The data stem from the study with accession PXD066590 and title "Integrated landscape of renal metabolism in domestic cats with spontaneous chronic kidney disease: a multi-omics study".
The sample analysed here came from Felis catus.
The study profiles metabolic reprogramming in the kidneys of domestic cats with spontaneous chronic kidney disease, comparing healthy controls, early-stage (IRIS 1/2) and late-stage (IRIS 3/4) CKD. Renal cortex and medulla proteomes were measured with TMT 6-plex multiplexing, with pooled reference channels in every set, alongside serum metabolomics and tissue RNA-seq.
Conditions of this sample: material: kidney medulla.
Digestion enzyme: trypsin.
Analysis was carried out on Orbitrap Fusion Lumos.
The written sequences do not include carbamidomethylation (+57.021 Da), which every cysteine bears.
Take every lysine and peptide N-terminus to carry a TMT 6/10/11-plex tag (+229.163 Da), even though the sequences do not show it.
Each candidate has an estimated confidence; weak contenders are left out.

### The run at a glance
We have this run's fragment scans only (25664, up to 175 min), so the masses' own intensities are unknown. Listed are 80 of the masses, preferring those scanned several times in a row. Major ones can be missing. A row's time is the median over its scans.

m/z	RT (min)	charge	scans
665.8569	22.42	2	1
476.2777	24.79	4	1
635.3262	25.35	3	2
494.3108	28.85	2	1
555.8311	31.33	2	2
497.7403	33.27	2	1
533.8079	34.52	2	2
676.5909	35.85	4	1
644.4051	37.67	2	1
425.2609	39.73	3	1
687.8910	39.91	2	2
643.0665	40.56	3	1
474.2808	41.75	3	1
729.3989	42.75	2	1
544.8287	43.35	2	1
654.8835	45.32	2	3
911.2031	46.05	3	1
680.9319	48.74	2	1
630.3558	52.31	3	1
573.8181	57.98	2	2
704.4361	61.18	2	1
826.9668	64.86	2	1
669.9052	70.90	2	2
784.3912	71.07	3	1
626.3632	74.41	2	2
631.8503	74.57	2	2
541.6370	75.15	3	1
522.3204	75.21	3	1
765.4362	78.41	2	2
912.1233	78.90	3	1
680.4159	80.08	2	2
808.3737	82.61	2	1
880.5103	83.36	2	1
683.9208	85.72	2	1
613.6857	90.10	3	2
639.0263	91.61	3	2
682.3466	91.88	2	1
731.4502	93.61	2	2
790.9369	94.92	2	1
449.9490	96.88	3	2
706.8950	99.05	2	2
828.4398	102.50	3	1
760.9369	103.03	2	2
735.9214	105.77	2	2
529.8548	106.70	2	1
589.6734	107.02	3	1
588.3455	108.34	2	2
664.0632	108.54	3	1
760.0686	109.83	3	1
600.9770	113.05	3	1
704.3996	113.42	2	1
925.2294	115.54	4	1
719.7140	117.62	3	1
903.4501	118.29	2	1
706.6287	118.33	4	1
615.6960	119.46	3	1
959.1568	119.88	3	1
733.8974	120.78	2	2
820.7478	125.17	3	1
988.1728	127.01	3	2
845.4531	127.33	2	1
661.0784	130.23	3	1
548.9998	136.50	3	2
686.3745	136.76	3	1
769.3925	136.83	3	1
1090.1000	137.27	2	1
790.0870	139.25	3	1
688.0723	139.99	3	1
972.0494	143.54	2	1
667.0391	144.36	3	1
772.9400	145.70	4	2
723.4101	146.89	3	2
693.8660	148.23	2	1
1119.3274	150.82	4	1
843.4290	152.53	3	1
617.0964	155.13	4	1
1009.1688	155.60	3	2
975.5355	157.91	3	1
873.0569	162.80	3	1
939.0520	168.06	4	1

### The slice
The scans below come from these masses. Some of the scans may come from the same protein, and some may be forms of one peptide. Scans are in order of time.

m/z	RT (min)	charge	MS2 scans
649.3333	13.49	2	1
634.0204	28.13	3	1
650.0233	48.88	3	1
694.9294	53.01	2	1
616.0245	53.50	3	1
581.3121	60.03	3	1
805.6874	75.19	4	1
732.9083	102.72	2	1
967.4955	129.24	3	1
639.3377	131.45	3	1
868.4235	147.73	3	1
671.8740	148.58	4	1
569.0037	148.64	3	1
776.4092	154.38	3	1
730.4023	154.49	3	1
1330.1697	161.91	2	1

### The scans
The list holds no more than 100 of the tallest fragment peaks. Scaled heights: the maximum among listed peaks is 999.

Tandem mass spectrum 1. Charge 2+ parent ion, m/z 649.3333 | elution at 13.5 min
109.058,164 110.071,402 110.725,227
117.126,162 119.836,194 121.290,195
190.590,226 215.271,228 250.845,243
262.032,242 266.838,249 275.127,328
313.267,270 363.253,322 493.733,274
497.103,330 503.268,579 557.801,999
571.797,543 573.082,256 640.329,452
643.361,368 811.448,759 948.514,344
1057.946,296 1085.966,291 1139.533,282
Marked peaks: b5 (643.361) | b7 (811.448) | b8 (948.514) | b9²⁺ (503.268) | b10²⁺ (571.797) | y2-H2O (275.127) | parent-H2O²⁺ (640.329) | imm. H (110.071)
Possible sequences: {"ASSPAPAHGHH": "95%"}
Source protein: ATP synthase membrane subunit 6.8PL (ATP5MJ, A0ABI7X8G5)

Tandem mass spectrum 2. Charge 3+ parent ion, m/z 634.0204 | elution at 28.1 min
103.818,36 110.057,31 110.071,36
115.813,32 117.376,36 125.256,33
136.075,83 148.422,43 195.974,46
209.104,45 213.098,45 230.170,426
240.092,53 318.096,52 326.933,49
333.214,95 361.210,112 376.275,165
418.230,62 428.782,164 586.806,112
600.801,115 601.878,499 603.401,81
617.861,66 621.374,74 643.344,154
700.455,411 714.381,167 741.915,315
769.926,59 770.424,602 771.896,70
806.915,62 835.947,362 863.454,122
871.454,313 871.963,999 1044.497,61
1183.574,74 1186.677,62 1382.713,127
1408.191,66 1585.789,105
Marked peaks: y1 (376.275) | y3 (603.401) | y4 (700.455) | y5²⁺ (428.782) | y9 (1186.677) | y13²⁺ (741.915) | y14²⁺ (770.424) | b1 (361.210) | b2 (418.230) | b5 (643.344) | b6 (714.381) | b10 (1044.497) | b11²⁺ (600.801) | b11-NH3 (1183.574) | a1 (333.214) | intact tag (230.170)
Possible sequences: {"MGPGAASGGERPNLK": "99%"}
Source protein: small monomeric GTPase (SAP30BP, A0ABI8ART0)

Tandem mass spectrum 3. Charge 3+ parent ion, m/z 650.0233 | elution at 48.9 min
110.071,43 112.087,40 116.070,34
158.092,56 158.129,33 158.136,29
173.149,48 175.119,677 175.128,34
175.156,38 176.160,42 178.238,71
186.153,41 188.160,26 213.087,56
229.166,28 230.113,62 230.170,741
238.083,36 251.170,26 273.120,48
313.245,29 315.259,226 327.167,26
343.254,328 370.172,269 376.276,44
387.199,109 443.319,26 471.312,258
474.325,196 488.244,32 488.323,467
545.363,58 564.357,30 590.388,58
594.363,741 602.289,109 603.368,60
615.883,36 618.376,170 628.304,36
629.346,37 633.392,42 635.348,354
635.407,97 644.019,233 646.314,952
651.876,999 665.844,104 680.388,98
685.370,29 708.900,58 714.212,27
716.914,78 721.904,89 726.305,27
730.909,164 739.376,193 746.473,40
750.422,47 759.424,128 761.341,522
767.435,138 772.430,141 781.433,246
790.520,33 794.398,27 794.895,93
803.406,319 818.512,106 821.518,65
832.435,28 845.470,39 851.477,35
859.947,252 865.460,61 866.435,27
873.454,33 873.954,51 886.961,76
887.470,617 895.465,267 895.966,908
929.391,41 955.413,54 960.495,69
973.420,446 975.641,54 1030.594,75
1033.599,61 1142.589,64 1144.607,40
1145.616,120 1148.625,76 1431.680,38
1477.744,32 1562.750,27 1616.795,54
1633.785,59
Marked peaks: y1 (175.119) | y3 (387.199) | y4 (488.244) | y6 (646.314) | y7 (761.341) | y9 (973.420) | y10²⁺ (665.844) | y11 (1477.744) | y11²⁺ (739.376) | y12²⁺ (803.406) | b1 (343.254) | b2 (471.312) | b3 (618.376) | b4 (975.641) | b4²⁺ (488.323) | b6²⁺ (594.363) | b7²⁺ (651.876) | b8²⁺ (680.388) | b9²⁺ (730.909) | b10²⁺ (781.433) | b12²⁺ (887.470) | y1-NH3 (158.092) | y2-NH3 (273.120) | y3-NH3 (370.172) | y6-H2O (628.304) | y9-H2O (955.413) | y12-H2O²⁺ (794.398) | y12-NH3²⁺ (794.895) | b9-H2O²⁺ (721.904) | b10-H2O²⁺ (772.430) | a1 (315.259) | a2 (443.319) | a3 (590.388) | parent-H2O³⁺ (644.019) | int(PD) (213.087) | int(QFK) (633.392) | int(KPDD) (685.370) | imm. R-NH3 (112.087) | intact tag (230.170)
Possible sequences: {"IQFKPDDGTTPDR": "99%"}
Source protein: K Homology domain-containing protein (FUBP1, A0ABI7XGU4)

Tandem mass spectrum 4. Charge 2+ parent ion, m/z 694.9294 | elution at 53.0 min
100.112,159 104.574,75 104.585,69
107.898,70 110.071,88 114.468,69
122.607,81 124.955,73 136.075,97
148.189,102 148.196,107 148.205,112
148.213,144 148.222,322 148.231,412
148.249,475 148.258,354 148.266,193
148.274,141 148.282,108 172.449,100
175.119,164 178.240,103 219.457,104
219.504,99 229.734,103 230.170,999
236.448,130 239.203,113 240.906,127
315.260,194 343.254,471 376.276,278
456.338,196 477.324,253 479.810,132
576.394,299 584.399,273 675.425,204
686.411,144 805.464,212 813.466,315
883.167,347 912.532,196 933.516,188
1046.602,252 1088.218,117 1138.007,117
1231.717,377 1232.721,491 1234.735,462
Marked peaks: y1 (376.276) | y2 (477.324) | y3 (576.394) | y5 (805.464) | y6 (933.516) | y7 (1046.602) | b1 (343.254) | b2 (456.338) | b3 (584.399) | b5 (813.466) | b6 (912.532) | a1 (315.260) | parent-NH3²⁺ (686.411) | intact tag (230.170)
Possible sequences: {"LIQNDVTK": "99%"}
Source protein: Lipase maturation factor (LMF2, A0ABI7Z643)

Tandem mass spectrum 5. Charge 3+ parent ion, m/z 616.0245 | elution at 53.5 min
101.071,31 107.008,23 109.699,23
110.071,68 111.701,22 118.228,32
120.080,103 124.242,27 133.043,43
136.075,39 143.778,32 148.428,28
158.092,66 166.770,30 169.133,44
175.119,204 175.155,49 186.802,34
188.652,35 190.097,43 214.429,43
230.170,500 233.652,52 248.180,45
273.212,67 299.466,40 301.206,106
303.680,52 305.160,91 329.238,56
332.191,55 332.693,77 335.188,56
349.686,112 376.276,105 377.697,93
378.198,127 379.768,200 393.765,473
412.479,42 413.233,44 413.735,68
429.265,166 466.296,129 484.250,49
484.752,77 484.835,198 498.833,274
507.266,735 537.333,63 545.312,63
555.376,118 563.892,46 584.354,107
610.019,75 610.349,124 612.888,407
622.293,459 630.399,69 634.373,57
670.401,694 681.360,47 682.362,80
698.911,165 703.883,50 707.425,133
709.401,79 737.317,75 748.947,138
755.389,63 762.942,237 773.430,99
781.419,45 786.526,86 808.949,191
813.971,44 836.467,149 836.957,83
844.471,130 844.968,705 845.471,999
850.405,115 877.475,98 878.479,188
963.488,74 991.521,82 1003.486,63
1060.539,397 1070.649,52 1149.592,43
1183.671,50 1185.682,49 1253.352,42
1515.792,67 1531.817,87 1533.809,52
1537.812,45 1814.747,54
Marked peaks: y1 (175.119) | y4 (507.266) | y5 (622.293) | y6 (737.317) | y7 (850.405) | y8 (963.488) | y9 (1060.539) | y10²⁺ (709.401) | y11²⁺ (773.430) | b1 (301.206) | b2 (429.265) | b3 (786.526) | b3²⁺ (393.765) | b5²⁺ (498.833) | b6²⁺ (555.376) | b7²⁺ (612.888) | b8²⁺ (670.401) | b9²⁺ (698.911) | b10²⁺ (762.942) | b11²⁺ (836.467) | y1-NH3 (158.092) | y2-NH3 (305.160) | a1 (273.212) | parent-H2O³⁺ (610.019) | parent-NH3³⁺ (610.349) | imm. Q (101.071) | imm. F (120.080) | intact tag (230.170)
Possible sequences: {"AQKPLLDDGQFR": "99%"}
Source protein: Carnitine O-palmitoyltransferase 2, mitochondrial (CPT2, A0ABI7ZFN6)

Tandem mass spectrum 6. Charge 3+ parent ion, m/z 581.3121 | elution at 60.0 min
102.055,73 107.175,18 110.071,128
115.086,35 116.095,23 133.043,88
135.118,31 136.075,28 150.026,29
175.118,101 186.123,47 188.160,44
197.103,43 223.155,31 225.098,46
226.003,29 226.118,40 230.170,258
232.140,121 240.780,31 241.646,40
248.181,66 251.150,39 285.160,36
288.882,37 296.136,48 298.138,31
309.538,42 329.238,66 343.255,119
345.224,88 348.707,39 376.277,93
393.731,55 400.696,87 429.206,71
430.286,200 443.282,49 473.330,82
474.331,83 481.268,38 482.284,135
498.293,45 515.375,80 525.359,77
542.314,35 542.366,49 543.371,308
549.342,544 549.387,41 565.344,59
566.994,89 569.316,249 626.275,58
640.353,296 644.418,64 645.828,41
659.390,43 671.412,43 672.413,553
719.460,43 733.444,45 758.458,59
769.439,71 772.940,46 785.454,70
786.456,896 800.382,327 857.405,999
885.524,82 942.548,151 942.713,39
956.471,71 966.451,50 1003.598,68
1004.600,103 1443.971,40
Marked peaks: y1 (175.118) | y2 (232.140) | y3 (345.224) | y4 (482.284) | y4²⁺ (241.646) | y5 (569.316) | y5²⁺ (285.160) | y6 (640.353) | y7 (800.382) | y7²⁺ (400.696) | y8 (857.405) | y8²⁺ (429.206) | y9 (956.471) | b1 (343.255) | b2 (430.286) | b3 (543.371) | b4 (672.413) | b5 (786.456) | b6 (885.524) | b7 (942.548) | b3-H2O (525.359) | a3 (515.375) | a4 (644.418) | a5 (758.458) | int(SH-CO) (197.103) | int(HI-CO) (223.155) | int(SH) (225.098) | int(HI) (251.150) | int(ASH) (296.136) | imm. E (102.055) | imm. H (110.071) | imm. C(cam) (133.043) | intact tag (230.170)
Possible sequences: {"ISLENVGCASHIGR": "99%"}
Source protein: PPM-type phosphatase domain-containing protein (PPM1K, A0ABI7ZDR5)

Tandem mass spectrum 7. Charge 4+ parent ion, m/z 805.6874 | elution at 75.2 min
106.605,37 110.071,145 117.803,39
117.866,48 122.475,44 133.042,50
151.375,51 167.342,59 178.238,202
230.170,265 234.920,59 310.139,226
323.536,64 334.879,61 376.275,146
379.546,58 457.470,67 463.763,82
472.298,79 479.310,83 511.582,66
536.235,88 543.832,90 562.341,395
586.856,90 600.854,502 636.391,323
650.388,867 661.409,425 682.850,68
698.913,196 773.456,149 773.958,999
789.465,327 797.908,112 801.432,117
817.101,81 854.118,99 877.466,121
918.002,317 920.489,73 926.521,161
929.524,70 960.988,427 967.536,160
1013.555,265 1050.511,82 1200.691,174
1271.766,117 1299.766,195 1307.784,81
Marked peaks: y1 (376.275) | y3 (562.341) | y4 (661.409) | y5 (789.465) | y6 (926.521) | y6²⁺ (463.763) | y7 (1013.555) | y15²⁺ (960.988) | b2 (472.298) | b4²⁺ (479.310) | b5²⁺ (543.832) | b6 (1200.691) | b6²⁺ (600.854) | b7 (1299.766) | b7²⁺ (650.388) | b8²⁺ (698.913) | b12²⁺ (918.002) | b13²⁺ (967.536) | y12-NH3²⁺ (797.908) | a7 (1271.766) | parent-NH3⁴⁺ (801.432) | int(PPD) (310.139) | int(PPDPE) (536.235) | imm. H (110.071) | imm. C(cam) (133.042) | intact tag (230.170)
Possible sequences: {"LEQKENVPPDPEVCISHQVGEK": "99%"}
Source protein: LIM zinc-binding domain-containing protein (LIMA1, A0ABI8ABU0)

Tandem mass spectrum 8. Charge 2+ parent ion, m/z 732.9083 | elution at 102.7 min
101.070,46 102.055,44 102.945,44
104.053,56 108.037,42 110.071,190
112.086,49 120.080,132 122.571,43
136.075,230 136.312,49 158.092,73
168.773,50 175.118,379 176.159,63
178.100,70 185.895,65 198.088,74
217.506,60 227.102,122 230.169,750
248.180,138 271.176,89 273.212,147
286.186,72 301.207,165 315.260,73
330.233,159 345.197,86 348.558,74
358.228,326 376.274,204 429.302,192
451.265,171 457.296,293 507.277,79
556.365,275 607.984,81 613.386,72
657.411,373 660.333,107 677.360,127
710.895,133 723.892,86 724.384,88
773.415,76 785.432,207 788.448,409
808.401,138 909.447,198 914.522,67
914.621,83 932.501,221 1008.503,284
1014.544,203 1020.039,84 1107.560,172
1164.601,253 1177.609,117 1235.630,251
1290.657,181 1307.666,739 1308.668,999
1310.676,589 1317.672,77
Marked peaks: y1 (175.118) | y3 (451.265) | y5 (677.360) | y6 (808.401) | y7 (909.447) | y10 (1164.601) | b1 (301.207) | b2 (358.228) | b3 (457.296) | b4 (556.365) | b5 (657.411) | b6 (788.448) | b8 (1014.544) | b9 (1177.609) | y1-NH3 (158.092) | y2-NH3 (271.176) | y5-NH3 (660.333) | a1 (273.212) | a2 (330.233) | a3 (429.302) | int(PE) (227.102) | imm. E (102.055) | imm. M (104.053) | imm. R-NH3 (112.086) | imm. Y (136.075) | intact tag (230.169)
Possible sequences: {"AGVVTMPEYLR": "99%"}
Source protein: Sodium/glucose cotransporter 1 (ATP7B, A0ABI7XSU8)

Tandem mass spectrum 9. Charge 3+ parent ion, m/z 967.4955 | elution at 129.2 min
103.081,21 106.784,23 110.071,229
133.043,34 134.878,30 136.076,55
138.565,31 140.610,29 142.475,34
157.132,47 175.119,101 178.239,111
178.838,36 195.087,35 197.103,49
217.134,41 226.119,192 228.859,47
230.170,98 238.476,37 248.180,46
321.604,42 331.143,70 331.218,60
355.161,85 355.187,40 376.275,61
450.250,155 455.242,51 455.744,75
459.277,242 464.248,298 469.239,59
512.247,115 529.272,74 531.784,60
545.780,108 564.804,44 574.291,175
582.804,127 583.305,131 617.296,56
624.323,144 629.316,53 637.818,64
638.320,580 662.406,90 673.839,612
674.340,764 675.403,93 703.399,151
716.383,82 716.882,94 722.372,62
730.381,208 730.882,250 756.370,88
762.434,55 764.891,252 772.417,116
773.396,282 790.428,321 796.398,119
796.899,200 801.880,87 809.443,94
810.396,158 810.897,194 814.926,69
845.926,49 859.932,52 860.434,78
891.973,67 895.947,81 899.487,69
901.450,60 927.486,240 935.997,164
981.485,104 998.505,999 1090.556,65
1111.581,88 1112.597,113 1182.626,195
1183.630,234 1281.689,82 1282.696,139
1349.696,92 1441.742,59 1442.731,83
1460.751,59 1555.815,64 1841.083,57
Marked peaks: y1 (175.119) | y5 (529.272) | y7 (773.396) | y8 (901.450) | y9 (998.505) | y10 (1111.581) | y11 (1182.626) | y12 (1281.689) | b1 (331.218) | b2 (459.277) | b4 (703.399) | b5 (790.428) | b6 (927.486) | b6²⁺ (464.248) | b7 (1090.556) | b7²⁺ (545.780) | b8²⁺ (574.291) | b9²⁺ (638.320) | b10²⁺ (673.839) | b11²⁺ (730.381) | b12²⁺ (810.396) | b13²⁺ (859.932) | y5-NH3 (512.247) | y7-NH3 (756.370) | y9-NH3 (981.485) | y11-NH3²⁺ (583.305) | b5-H2O (772.417) | b6-H2O²⁺ (455.242) | b9-H2O²⁺ (629.316) | b11-NH3 (1442.731) | b12-NH3²⁺ (801.880) | a4 (675.403) | a5 (762.434) | int(QP) (226.119) | int(CVA) (331.143) | int(PAGE) (355.161) | imm. H (110.071) | imm. C(cam) (133.043) | imm. Y (136.076) | intact tag (230.170) | b10²⁺+i (674.340) | b11²⁺+i (730.882) | b12²⁺+i (810.897) | b13²⁺+i (860.434) | y11+i (1183.630)
Possible sequences: {"TQPFSHYGQALCVALPQPFPAGER": "99%"}
Source protein: Peptidase M1 leukotriene A4 hydrolase/aminopeptidase C-terminal domain-containing protein (RNPEP, A0ABI7YND1)

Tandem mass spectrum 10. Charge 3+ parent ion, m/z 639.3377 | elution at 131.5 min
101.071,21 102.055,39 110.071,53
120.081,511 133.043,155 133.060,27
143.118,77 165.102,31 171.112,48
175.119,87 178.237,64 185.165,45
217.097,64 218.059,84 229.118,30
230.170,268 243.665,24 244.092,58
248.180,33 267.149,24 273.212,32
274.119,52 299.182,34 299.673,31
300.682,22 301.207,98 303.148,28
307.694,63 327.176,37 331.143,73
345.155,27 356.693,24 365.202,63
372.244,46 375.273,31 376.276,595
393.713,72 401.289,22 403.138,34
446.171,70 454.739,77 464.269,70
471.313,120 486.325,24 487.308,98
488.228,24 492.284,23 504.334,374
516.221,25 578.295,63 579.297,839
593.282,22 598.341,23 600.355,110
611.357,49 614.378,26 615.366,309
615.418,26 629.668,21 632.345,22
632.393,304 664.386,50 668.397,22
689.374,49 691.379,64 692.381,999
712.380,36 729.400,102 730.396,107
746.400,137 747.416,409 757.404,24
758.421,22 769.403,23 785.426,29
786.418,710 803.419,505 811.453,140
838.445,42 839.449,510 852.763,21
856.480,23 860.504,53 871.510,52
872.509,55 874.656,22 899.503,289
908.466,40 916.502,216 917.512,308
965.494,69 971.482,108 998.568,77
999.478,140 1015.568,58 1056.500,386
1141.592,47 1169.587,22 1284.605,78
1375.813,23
Marked peaks: y1 (376.276) | y2 (504.334) | y3 (632.393) | y4 (747.416) | y5 (860.504) | b1 (301.207) | b2 (464.269) | b3 (579.297) | b4 (692.381) | b5 (839.449) | b6 (999.478) | b7 (1056.500) | b8 (1169.587) | b9 (1284.605) | y2-H2O (486.325) | y2-NH3 (487.308) | y3-H2O (614.378) | y3-NH3 (615.366) | y4-NH3 (730.396) | a1 (273.212) | a4 (664.386) | a5 (811.453) | a6 (971.482) | a8 (1141.592) | int(GL-CO) (143.118) | int(GL) (171.112) | int(CG) (218.059) | int(DL) (229.118) | int(DQ) (244.092) | int(CGL) (331.143) | int(CGLD) (446.171) | imm. Q (101.071) | imm. F (120.081) | imm. C(cam) (133.043) | intact tag (230.170)
Possible sequences: {"AYDLFCGLDQQK": "99%"}
Source protein: Sodium/glucose cotransporter 1 (ATP7B, A0ABI7XSU8)

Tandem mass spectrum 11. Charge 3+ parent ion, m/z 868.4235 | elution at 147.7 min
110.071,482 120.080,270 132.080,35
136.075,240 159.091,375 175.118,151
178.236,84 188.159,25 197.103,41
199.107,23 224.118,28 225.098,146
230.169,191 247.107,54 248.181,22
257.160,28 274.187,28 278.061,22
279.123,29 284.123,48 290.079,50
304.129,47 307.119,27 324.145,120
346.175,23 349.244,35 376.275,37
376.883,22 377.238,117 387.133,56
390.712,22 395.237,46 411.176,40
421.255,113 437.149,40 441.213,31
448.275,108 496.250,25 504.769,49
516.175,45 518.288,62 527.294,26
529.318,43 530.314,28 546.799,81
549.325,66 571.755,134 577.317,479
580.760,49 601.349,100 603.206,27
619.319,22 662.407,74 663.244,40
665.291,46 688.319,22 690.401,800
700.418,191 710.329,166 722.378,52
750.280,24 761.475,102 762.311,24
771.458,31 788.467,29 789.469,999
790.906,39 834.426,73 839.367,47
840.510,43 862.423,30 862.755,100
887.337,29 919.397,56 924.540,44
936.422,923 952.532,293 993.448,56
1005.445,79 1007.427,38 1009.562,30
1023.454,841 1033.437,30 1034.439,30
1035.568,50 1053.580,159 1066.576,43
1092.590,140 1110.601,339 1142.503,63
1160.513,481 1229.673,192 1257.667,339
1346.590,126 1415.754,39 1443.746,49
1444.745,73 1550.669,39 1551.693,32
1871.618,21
Marked peaks: y1 (175.118) | y2 (274.187) | y3 (421.255) | y5 (710.329) | y6 (839.367) | y7 (936.422) | y8 (1023.454) | y9 (1160.513) | y9²⁺ (580.760) | y10 (1346.590) | y12 (1550.669) | b1 (377.238) | b2 (448.275) | b3 (577.317) | b4 (690.401) | b5 (789.469) | b6 (952.532) | b7 (1053.580) | b8 (1110.601) | b9 (1257.667) | b10 (1443.746) | b11²⁺ (790.906) | b12²⁺ (834.426) | y2-NH3 (257.160) | y7-NH3 (919.397) | y8-H2O (1005.445) | y9-H2O (1142.503) | y9-H2O²⁺ (571.755) | y10-NH3²⁺ (665.291) | b5-H2O (771.458) | b7-H2O (1035.568) | b8-H2O (1092.590) | a1 (349.244) | a3 (549.325) | a4 (662.407) | a5 (761.475) | a6 (924.540) | a9 (1229.673) | a10 (1415.754) | parent-H2O³⁺ (862.423) | parent-NH3³⁺ (862.755) | int(HS-CO) (197.103) | int(HS) (225.098) | int(EC) (290.079) | int(WH) (324.145) | int(PEC) (387.133) | int(WHS) (411.176) | int(CEF) (437.149) | int(PECE) (516.175) | int(PECEF) (663.244) | int(PECEFV) (762.311) | imm. H (110.071) | imm. F (120.080) | imm. Y (136.075) | imm. W (159.091) | intact tag (230.169) | b10+i (1444.745)
Possible sequences: {"FAELVYTGFWHSPECEFVR": "99%"}
Source protein: argininosuccinate synthase (ASS1, A0ABI7Y4R5)

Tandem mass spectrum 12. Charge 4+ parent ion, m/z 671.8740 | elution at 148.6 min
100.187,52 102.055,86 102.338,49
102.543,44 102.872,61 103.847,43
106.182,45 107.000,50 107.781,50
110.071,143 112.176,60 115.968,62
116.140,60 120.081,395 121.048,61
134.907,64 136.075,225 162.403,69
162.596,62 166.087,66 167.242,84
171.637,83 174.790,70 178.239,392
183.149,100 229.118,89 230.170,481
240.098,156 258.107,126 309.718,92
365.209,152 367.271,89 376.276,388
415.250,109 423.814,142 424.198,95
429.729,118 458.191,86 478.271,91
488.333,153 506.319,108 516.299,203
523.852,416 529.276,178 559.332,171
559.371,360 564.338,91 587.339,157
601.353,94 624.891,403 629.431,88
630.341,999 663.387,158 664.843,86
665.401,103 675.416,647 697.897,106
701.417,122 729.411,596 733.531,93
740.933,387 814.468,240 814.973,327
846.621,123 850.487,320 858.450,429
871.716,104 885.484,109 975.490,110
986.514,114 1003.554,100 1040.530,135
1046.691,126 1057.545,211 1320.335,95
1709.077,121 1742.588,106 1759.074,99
Marked peaks: y1 (376.276) | y2 (733.531) | y2²⁺ (367.271) | y3 (846.621) | y3²⁺ (423.814) | y4²⁺ (488.333) | y5 (1046.691) | y5²⁺ (523.852) | y6²⁺ (559.371) | y7²⁺ (624.891) | y8²⁺ (675.416) | y9²⁺ (740.933) | y10²⁺ (814.468) | b2 (415.250) | b3 (516.299) | b4 (630.341) | b5 (729.411) | b6 (858.450) | b7 (986.514) | b8 (1057.545) | b8-NH3 (1040.530) | a5 (701.417) | int(VE) (229.118) | int(EQ-H2O) (240.098) | int(EQ) (258.107) | imm. E (102.055) | imm. F (120.081) | intact tag (230.170) | y10²⁺+i (814.973)
Possible sequences: {"NATNVEQAFMTMAAEIKK": "99%"}
Source protein: a variant or close relative of small monomeric GTPase (RAB1A, A0ABI7ZMN3)

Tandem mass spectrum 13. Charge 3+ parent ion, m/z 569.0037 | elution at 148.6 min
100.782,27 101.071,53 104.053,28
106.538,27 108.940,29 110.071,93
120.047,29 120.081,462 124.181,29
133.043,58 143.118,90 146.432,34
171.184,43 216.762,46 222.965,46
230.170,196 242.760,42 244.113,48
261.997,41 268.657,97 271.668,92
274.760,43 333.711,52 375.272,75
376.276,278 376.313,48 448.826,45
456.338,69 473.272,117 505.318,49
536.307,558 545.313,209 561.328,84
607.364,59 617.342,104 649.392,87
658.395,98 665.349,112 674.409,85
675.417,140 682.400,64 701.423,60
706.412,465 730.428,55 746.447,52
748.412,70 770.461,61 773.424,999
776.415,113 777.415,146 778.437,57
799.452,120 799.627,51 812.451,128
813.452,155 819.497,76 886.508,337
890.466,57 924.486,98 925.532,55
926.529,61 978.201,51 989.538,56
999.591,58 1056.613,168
Marked peaks: y1 (376.276) | y2 (536.307) | y2²⁺ (268.657) | y3 (649.392) | y4 (706.412) | y5 (819.497) | b3 (545.313) | b4 (658.395) | b5 (773.424) | b6 (886.508) | b7 (999.591) | b8 (1056.613) | imm. C(cam) (133.043) | intact tag (230.170)
Possible sequences: {"DSLIDIIGICK": "99%"}
Source protein: Replication protein A subunit (RPA1, A0ABI8AJ31)

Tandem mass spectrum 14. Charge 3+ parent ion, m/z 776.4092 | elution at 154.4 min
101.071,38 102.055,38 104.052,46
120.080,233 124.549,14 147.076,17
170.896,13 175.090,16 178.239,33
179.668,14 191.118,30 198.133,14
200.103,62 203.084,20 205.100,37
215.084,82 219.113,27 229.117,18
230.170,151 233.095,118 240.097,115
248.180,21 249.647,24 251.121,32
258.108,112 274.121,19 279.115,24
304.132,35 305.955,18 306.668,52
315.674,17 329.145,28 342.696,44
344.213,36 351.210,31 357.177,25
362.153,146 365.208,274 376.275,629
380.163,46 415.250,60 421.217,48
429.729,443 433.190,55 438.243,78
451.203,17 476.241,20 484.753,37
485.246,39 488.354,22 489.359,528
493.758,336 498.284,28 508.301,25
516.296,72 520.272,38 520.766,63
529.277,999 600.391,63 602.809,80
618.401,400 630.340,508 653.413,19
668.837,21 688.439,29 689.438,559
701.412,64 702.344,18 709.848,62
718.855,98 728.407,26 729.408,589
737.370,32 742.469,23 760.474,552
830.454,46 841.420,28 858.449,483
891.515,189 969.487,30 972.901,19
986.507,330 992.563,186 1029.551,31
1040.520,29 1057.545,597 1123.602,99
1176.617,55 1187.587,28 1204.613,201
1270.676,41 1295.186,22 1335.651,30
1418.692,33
Against scan 12, this peptide measures about 357.26 Da lighter. Recurring here: that scan's b2, b3, b4, b5, b6, b7, b8 and y1. Moved by the same mass: that scan's y3 to 489.359 (y2 here), y5 to 689.438 (y4 here).
Marked peaks: y1 (376.275) | y2 (489.359) | y3 (618.401) | y4 (689.438) | y5 (760.474) | y6 (891.515) | y7 (992.563) | y8 (1123.602) | y9 (1270.676) | b1 (344.213) | b2 (415.250) | b3 (516.296) | b4 (630.340) | b5 (729.408) | b6 (858.449) | b7 (986.507) | b8 (1057.545) | b9 (1204.613) | b10 (1335.651) | y3-H2O (600.391) | y5-H2O (742.469) | b3-H2O (498.284) | b6-NH3 (841.420) | b7-NH3 (969.487) | b8-NH3 (1040.520) | b9-NH3 (1187.587) | b11-H2O (1418.692) | a5 (701.412) | a6 (830.454) | a8 (1029.551) | a9 (1176.617) | int(MA-CO) (175.090) | int(AF-CO) (191.118) | int(QA) (200.103) | int(MA) (203.084) | int(MT-CO) (205.100) | int(MT-H2O) (215.084) | int(AF) (219.113) | int(VE) (229.117) | int(MT) (233.095) | int(EQ-H2O) (240.097) | int(FM-CO) (251.121) | int(EQ) (258.108) | int(MAA) (274.121) | int(FM) (279.115) | int(TMA) (304.132) | int(EQA) (329.145) | int(VEQ) (357.177) | int(FMT-H2O) (362.153) | int(FMT) (380.163) | int(AFMT) (451.203) | imm. Q (101.071) | imm. E (102.055) | imm. M (104.052) | imm. F (120.080) | intact tag (230.170)
Possible sequences: {"NATNVEQAFMTMAAEIK": "99%"}
Source protein: a variant or close relative of small monomeric GTPase (RAB1A, A0ABI7ZMN3)

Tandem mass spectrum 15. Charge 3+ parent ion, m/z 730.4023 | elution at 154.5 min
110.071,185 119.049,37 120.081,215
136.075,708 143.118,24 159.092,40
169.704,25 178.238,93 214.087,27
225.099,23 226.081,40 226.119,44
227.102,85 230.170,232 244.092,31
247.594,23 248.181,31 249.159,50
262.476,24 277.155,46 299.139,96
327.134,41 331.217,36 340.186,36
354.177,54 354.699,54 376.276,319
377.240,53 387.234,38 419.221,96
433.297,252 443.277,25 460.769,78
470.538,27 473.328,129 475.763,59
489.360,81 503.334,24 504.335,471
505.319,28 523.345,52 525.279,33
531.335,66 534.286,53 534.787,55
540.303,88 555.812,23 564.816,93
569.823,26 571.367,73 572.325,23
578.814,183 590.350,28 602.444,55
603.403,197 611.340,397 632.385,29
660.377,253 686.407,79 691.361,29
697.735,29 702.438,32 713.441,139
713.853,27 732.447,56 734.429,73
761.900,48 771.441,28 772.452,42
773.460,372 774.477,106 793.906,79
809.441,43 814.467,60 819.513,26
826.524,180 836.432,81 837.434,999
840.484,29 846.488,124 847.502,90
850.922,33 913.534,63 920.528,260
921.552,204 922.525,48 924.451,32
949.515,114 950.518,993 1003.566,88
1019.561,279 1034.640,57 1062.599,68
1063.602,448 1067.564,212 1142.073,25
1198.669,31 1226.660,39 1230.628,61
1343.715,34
Marked peaks: y1 (376.276) | y2 (433.297) | y3 (504.335) | y4 (603.403) | y5 (732.447) | y6 (846.488) | b1 (331.217) | b3 (531.335) | b4 (660.377) | b5 (773.460) | b6 (920.528) | b7 (1067.564) | b8 (1230.628) | b9 (1343.715) | b7-CH4SO (1003.566) | a3 (503.334) | a4 (632.385) | imm. F (120.081) | imm. Y (136.075) | intact tag (230.170)
Possible sequences: {"TSLELFM(ox)YLNEVAGK": "99%"}
Source protein: argininosuccinate synthase (ASS1, A0ABI7Y4R5)

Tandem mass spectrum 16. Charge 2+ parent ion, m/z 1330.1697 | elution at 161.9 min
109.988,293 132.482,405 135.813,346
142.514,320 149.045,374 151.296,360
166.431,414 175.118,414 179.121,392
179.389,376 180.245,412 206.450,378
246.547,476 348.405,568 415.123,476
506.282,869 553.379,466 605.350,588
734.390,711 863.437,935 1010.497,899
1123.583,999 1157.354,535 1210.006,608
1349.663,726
Marked peaks: y1 (175.118) | y12 (1349.663) | b2 (506.282) | b3 (605.350) | b4 (734.390) | b5 (863.437) | b6 (1010.497) | b7 (1123.583)
Possible sequences: {"EFVEEFIWPAIQSSALYEDR as its M+1 isotope": "90%"}
Source protein: argininosuccinate synthase (ASS1, A0ABI7Y4R5)

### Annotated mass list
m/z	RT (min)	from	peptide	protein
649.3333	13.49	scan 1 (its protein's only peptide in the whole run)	ASSPAPAHGHH	ATP5MJ (rests on one peptide)
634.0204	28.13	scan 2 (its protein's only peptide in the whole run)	MGPGAASGGERPNLK	SAP30BP (rests on one peptide)
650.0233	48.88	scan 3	IQFKPDDGTTPDR	FUBP1
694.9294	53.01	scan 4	LIQNDVTK	LMF2
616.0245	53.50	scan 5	AQKPLLDDGQFR	CPT2
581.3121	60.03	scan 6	ISLENVGCASHIGR	PPM1K
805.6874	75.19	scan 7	LEQKENVPPDPEVCISHQVGEK	LIMA1
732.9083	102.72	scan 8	AGVVTMPEYLR	ATP7B
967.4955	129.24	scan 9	TQPFSHYGQALCVALPQPFPAGER	RNPEP
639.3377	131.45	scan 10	AYDLFCGLDQQK	ATP7B
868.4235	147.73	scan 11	FAELVYTGFWHSPECEFVR	ASS1
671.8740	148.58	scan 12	NATNVEQAFMTMAAEIKK	a variant or close relative of RAB1A
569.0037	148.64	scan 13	DSLIDIIGICK	RPA1
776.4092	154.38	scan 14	NATNVEQAFMTMAAEIK	a variant or close relative of RAB1A
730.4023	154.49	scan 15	TSLELFM(ox)YLNEVAGK	ASS1
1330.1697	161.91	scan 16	EFVEEFIWPAIQSSALYEDR as its M+1 isotope	ASS1

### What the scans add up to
- Scans 8 and 10: 2 peptides of Sodium/glucose cotransporter 1 (ATP7B, A0ABI7XSU8). These scans cover residues 416-426 and 896-907 of its 955 residues.
- Scans 11, 15 and 16: 3 peptides of argininosuccinate synthase (ASS1, A0ABI7Y4R5). These scans cover residues 118-137, 297-311 and 368-386 of its 463 residues.
- Scans 12 and 14: 2 peptides of small monomeric GTPase (RAB1A, A0ABI7ZMN3) or of its close relatives.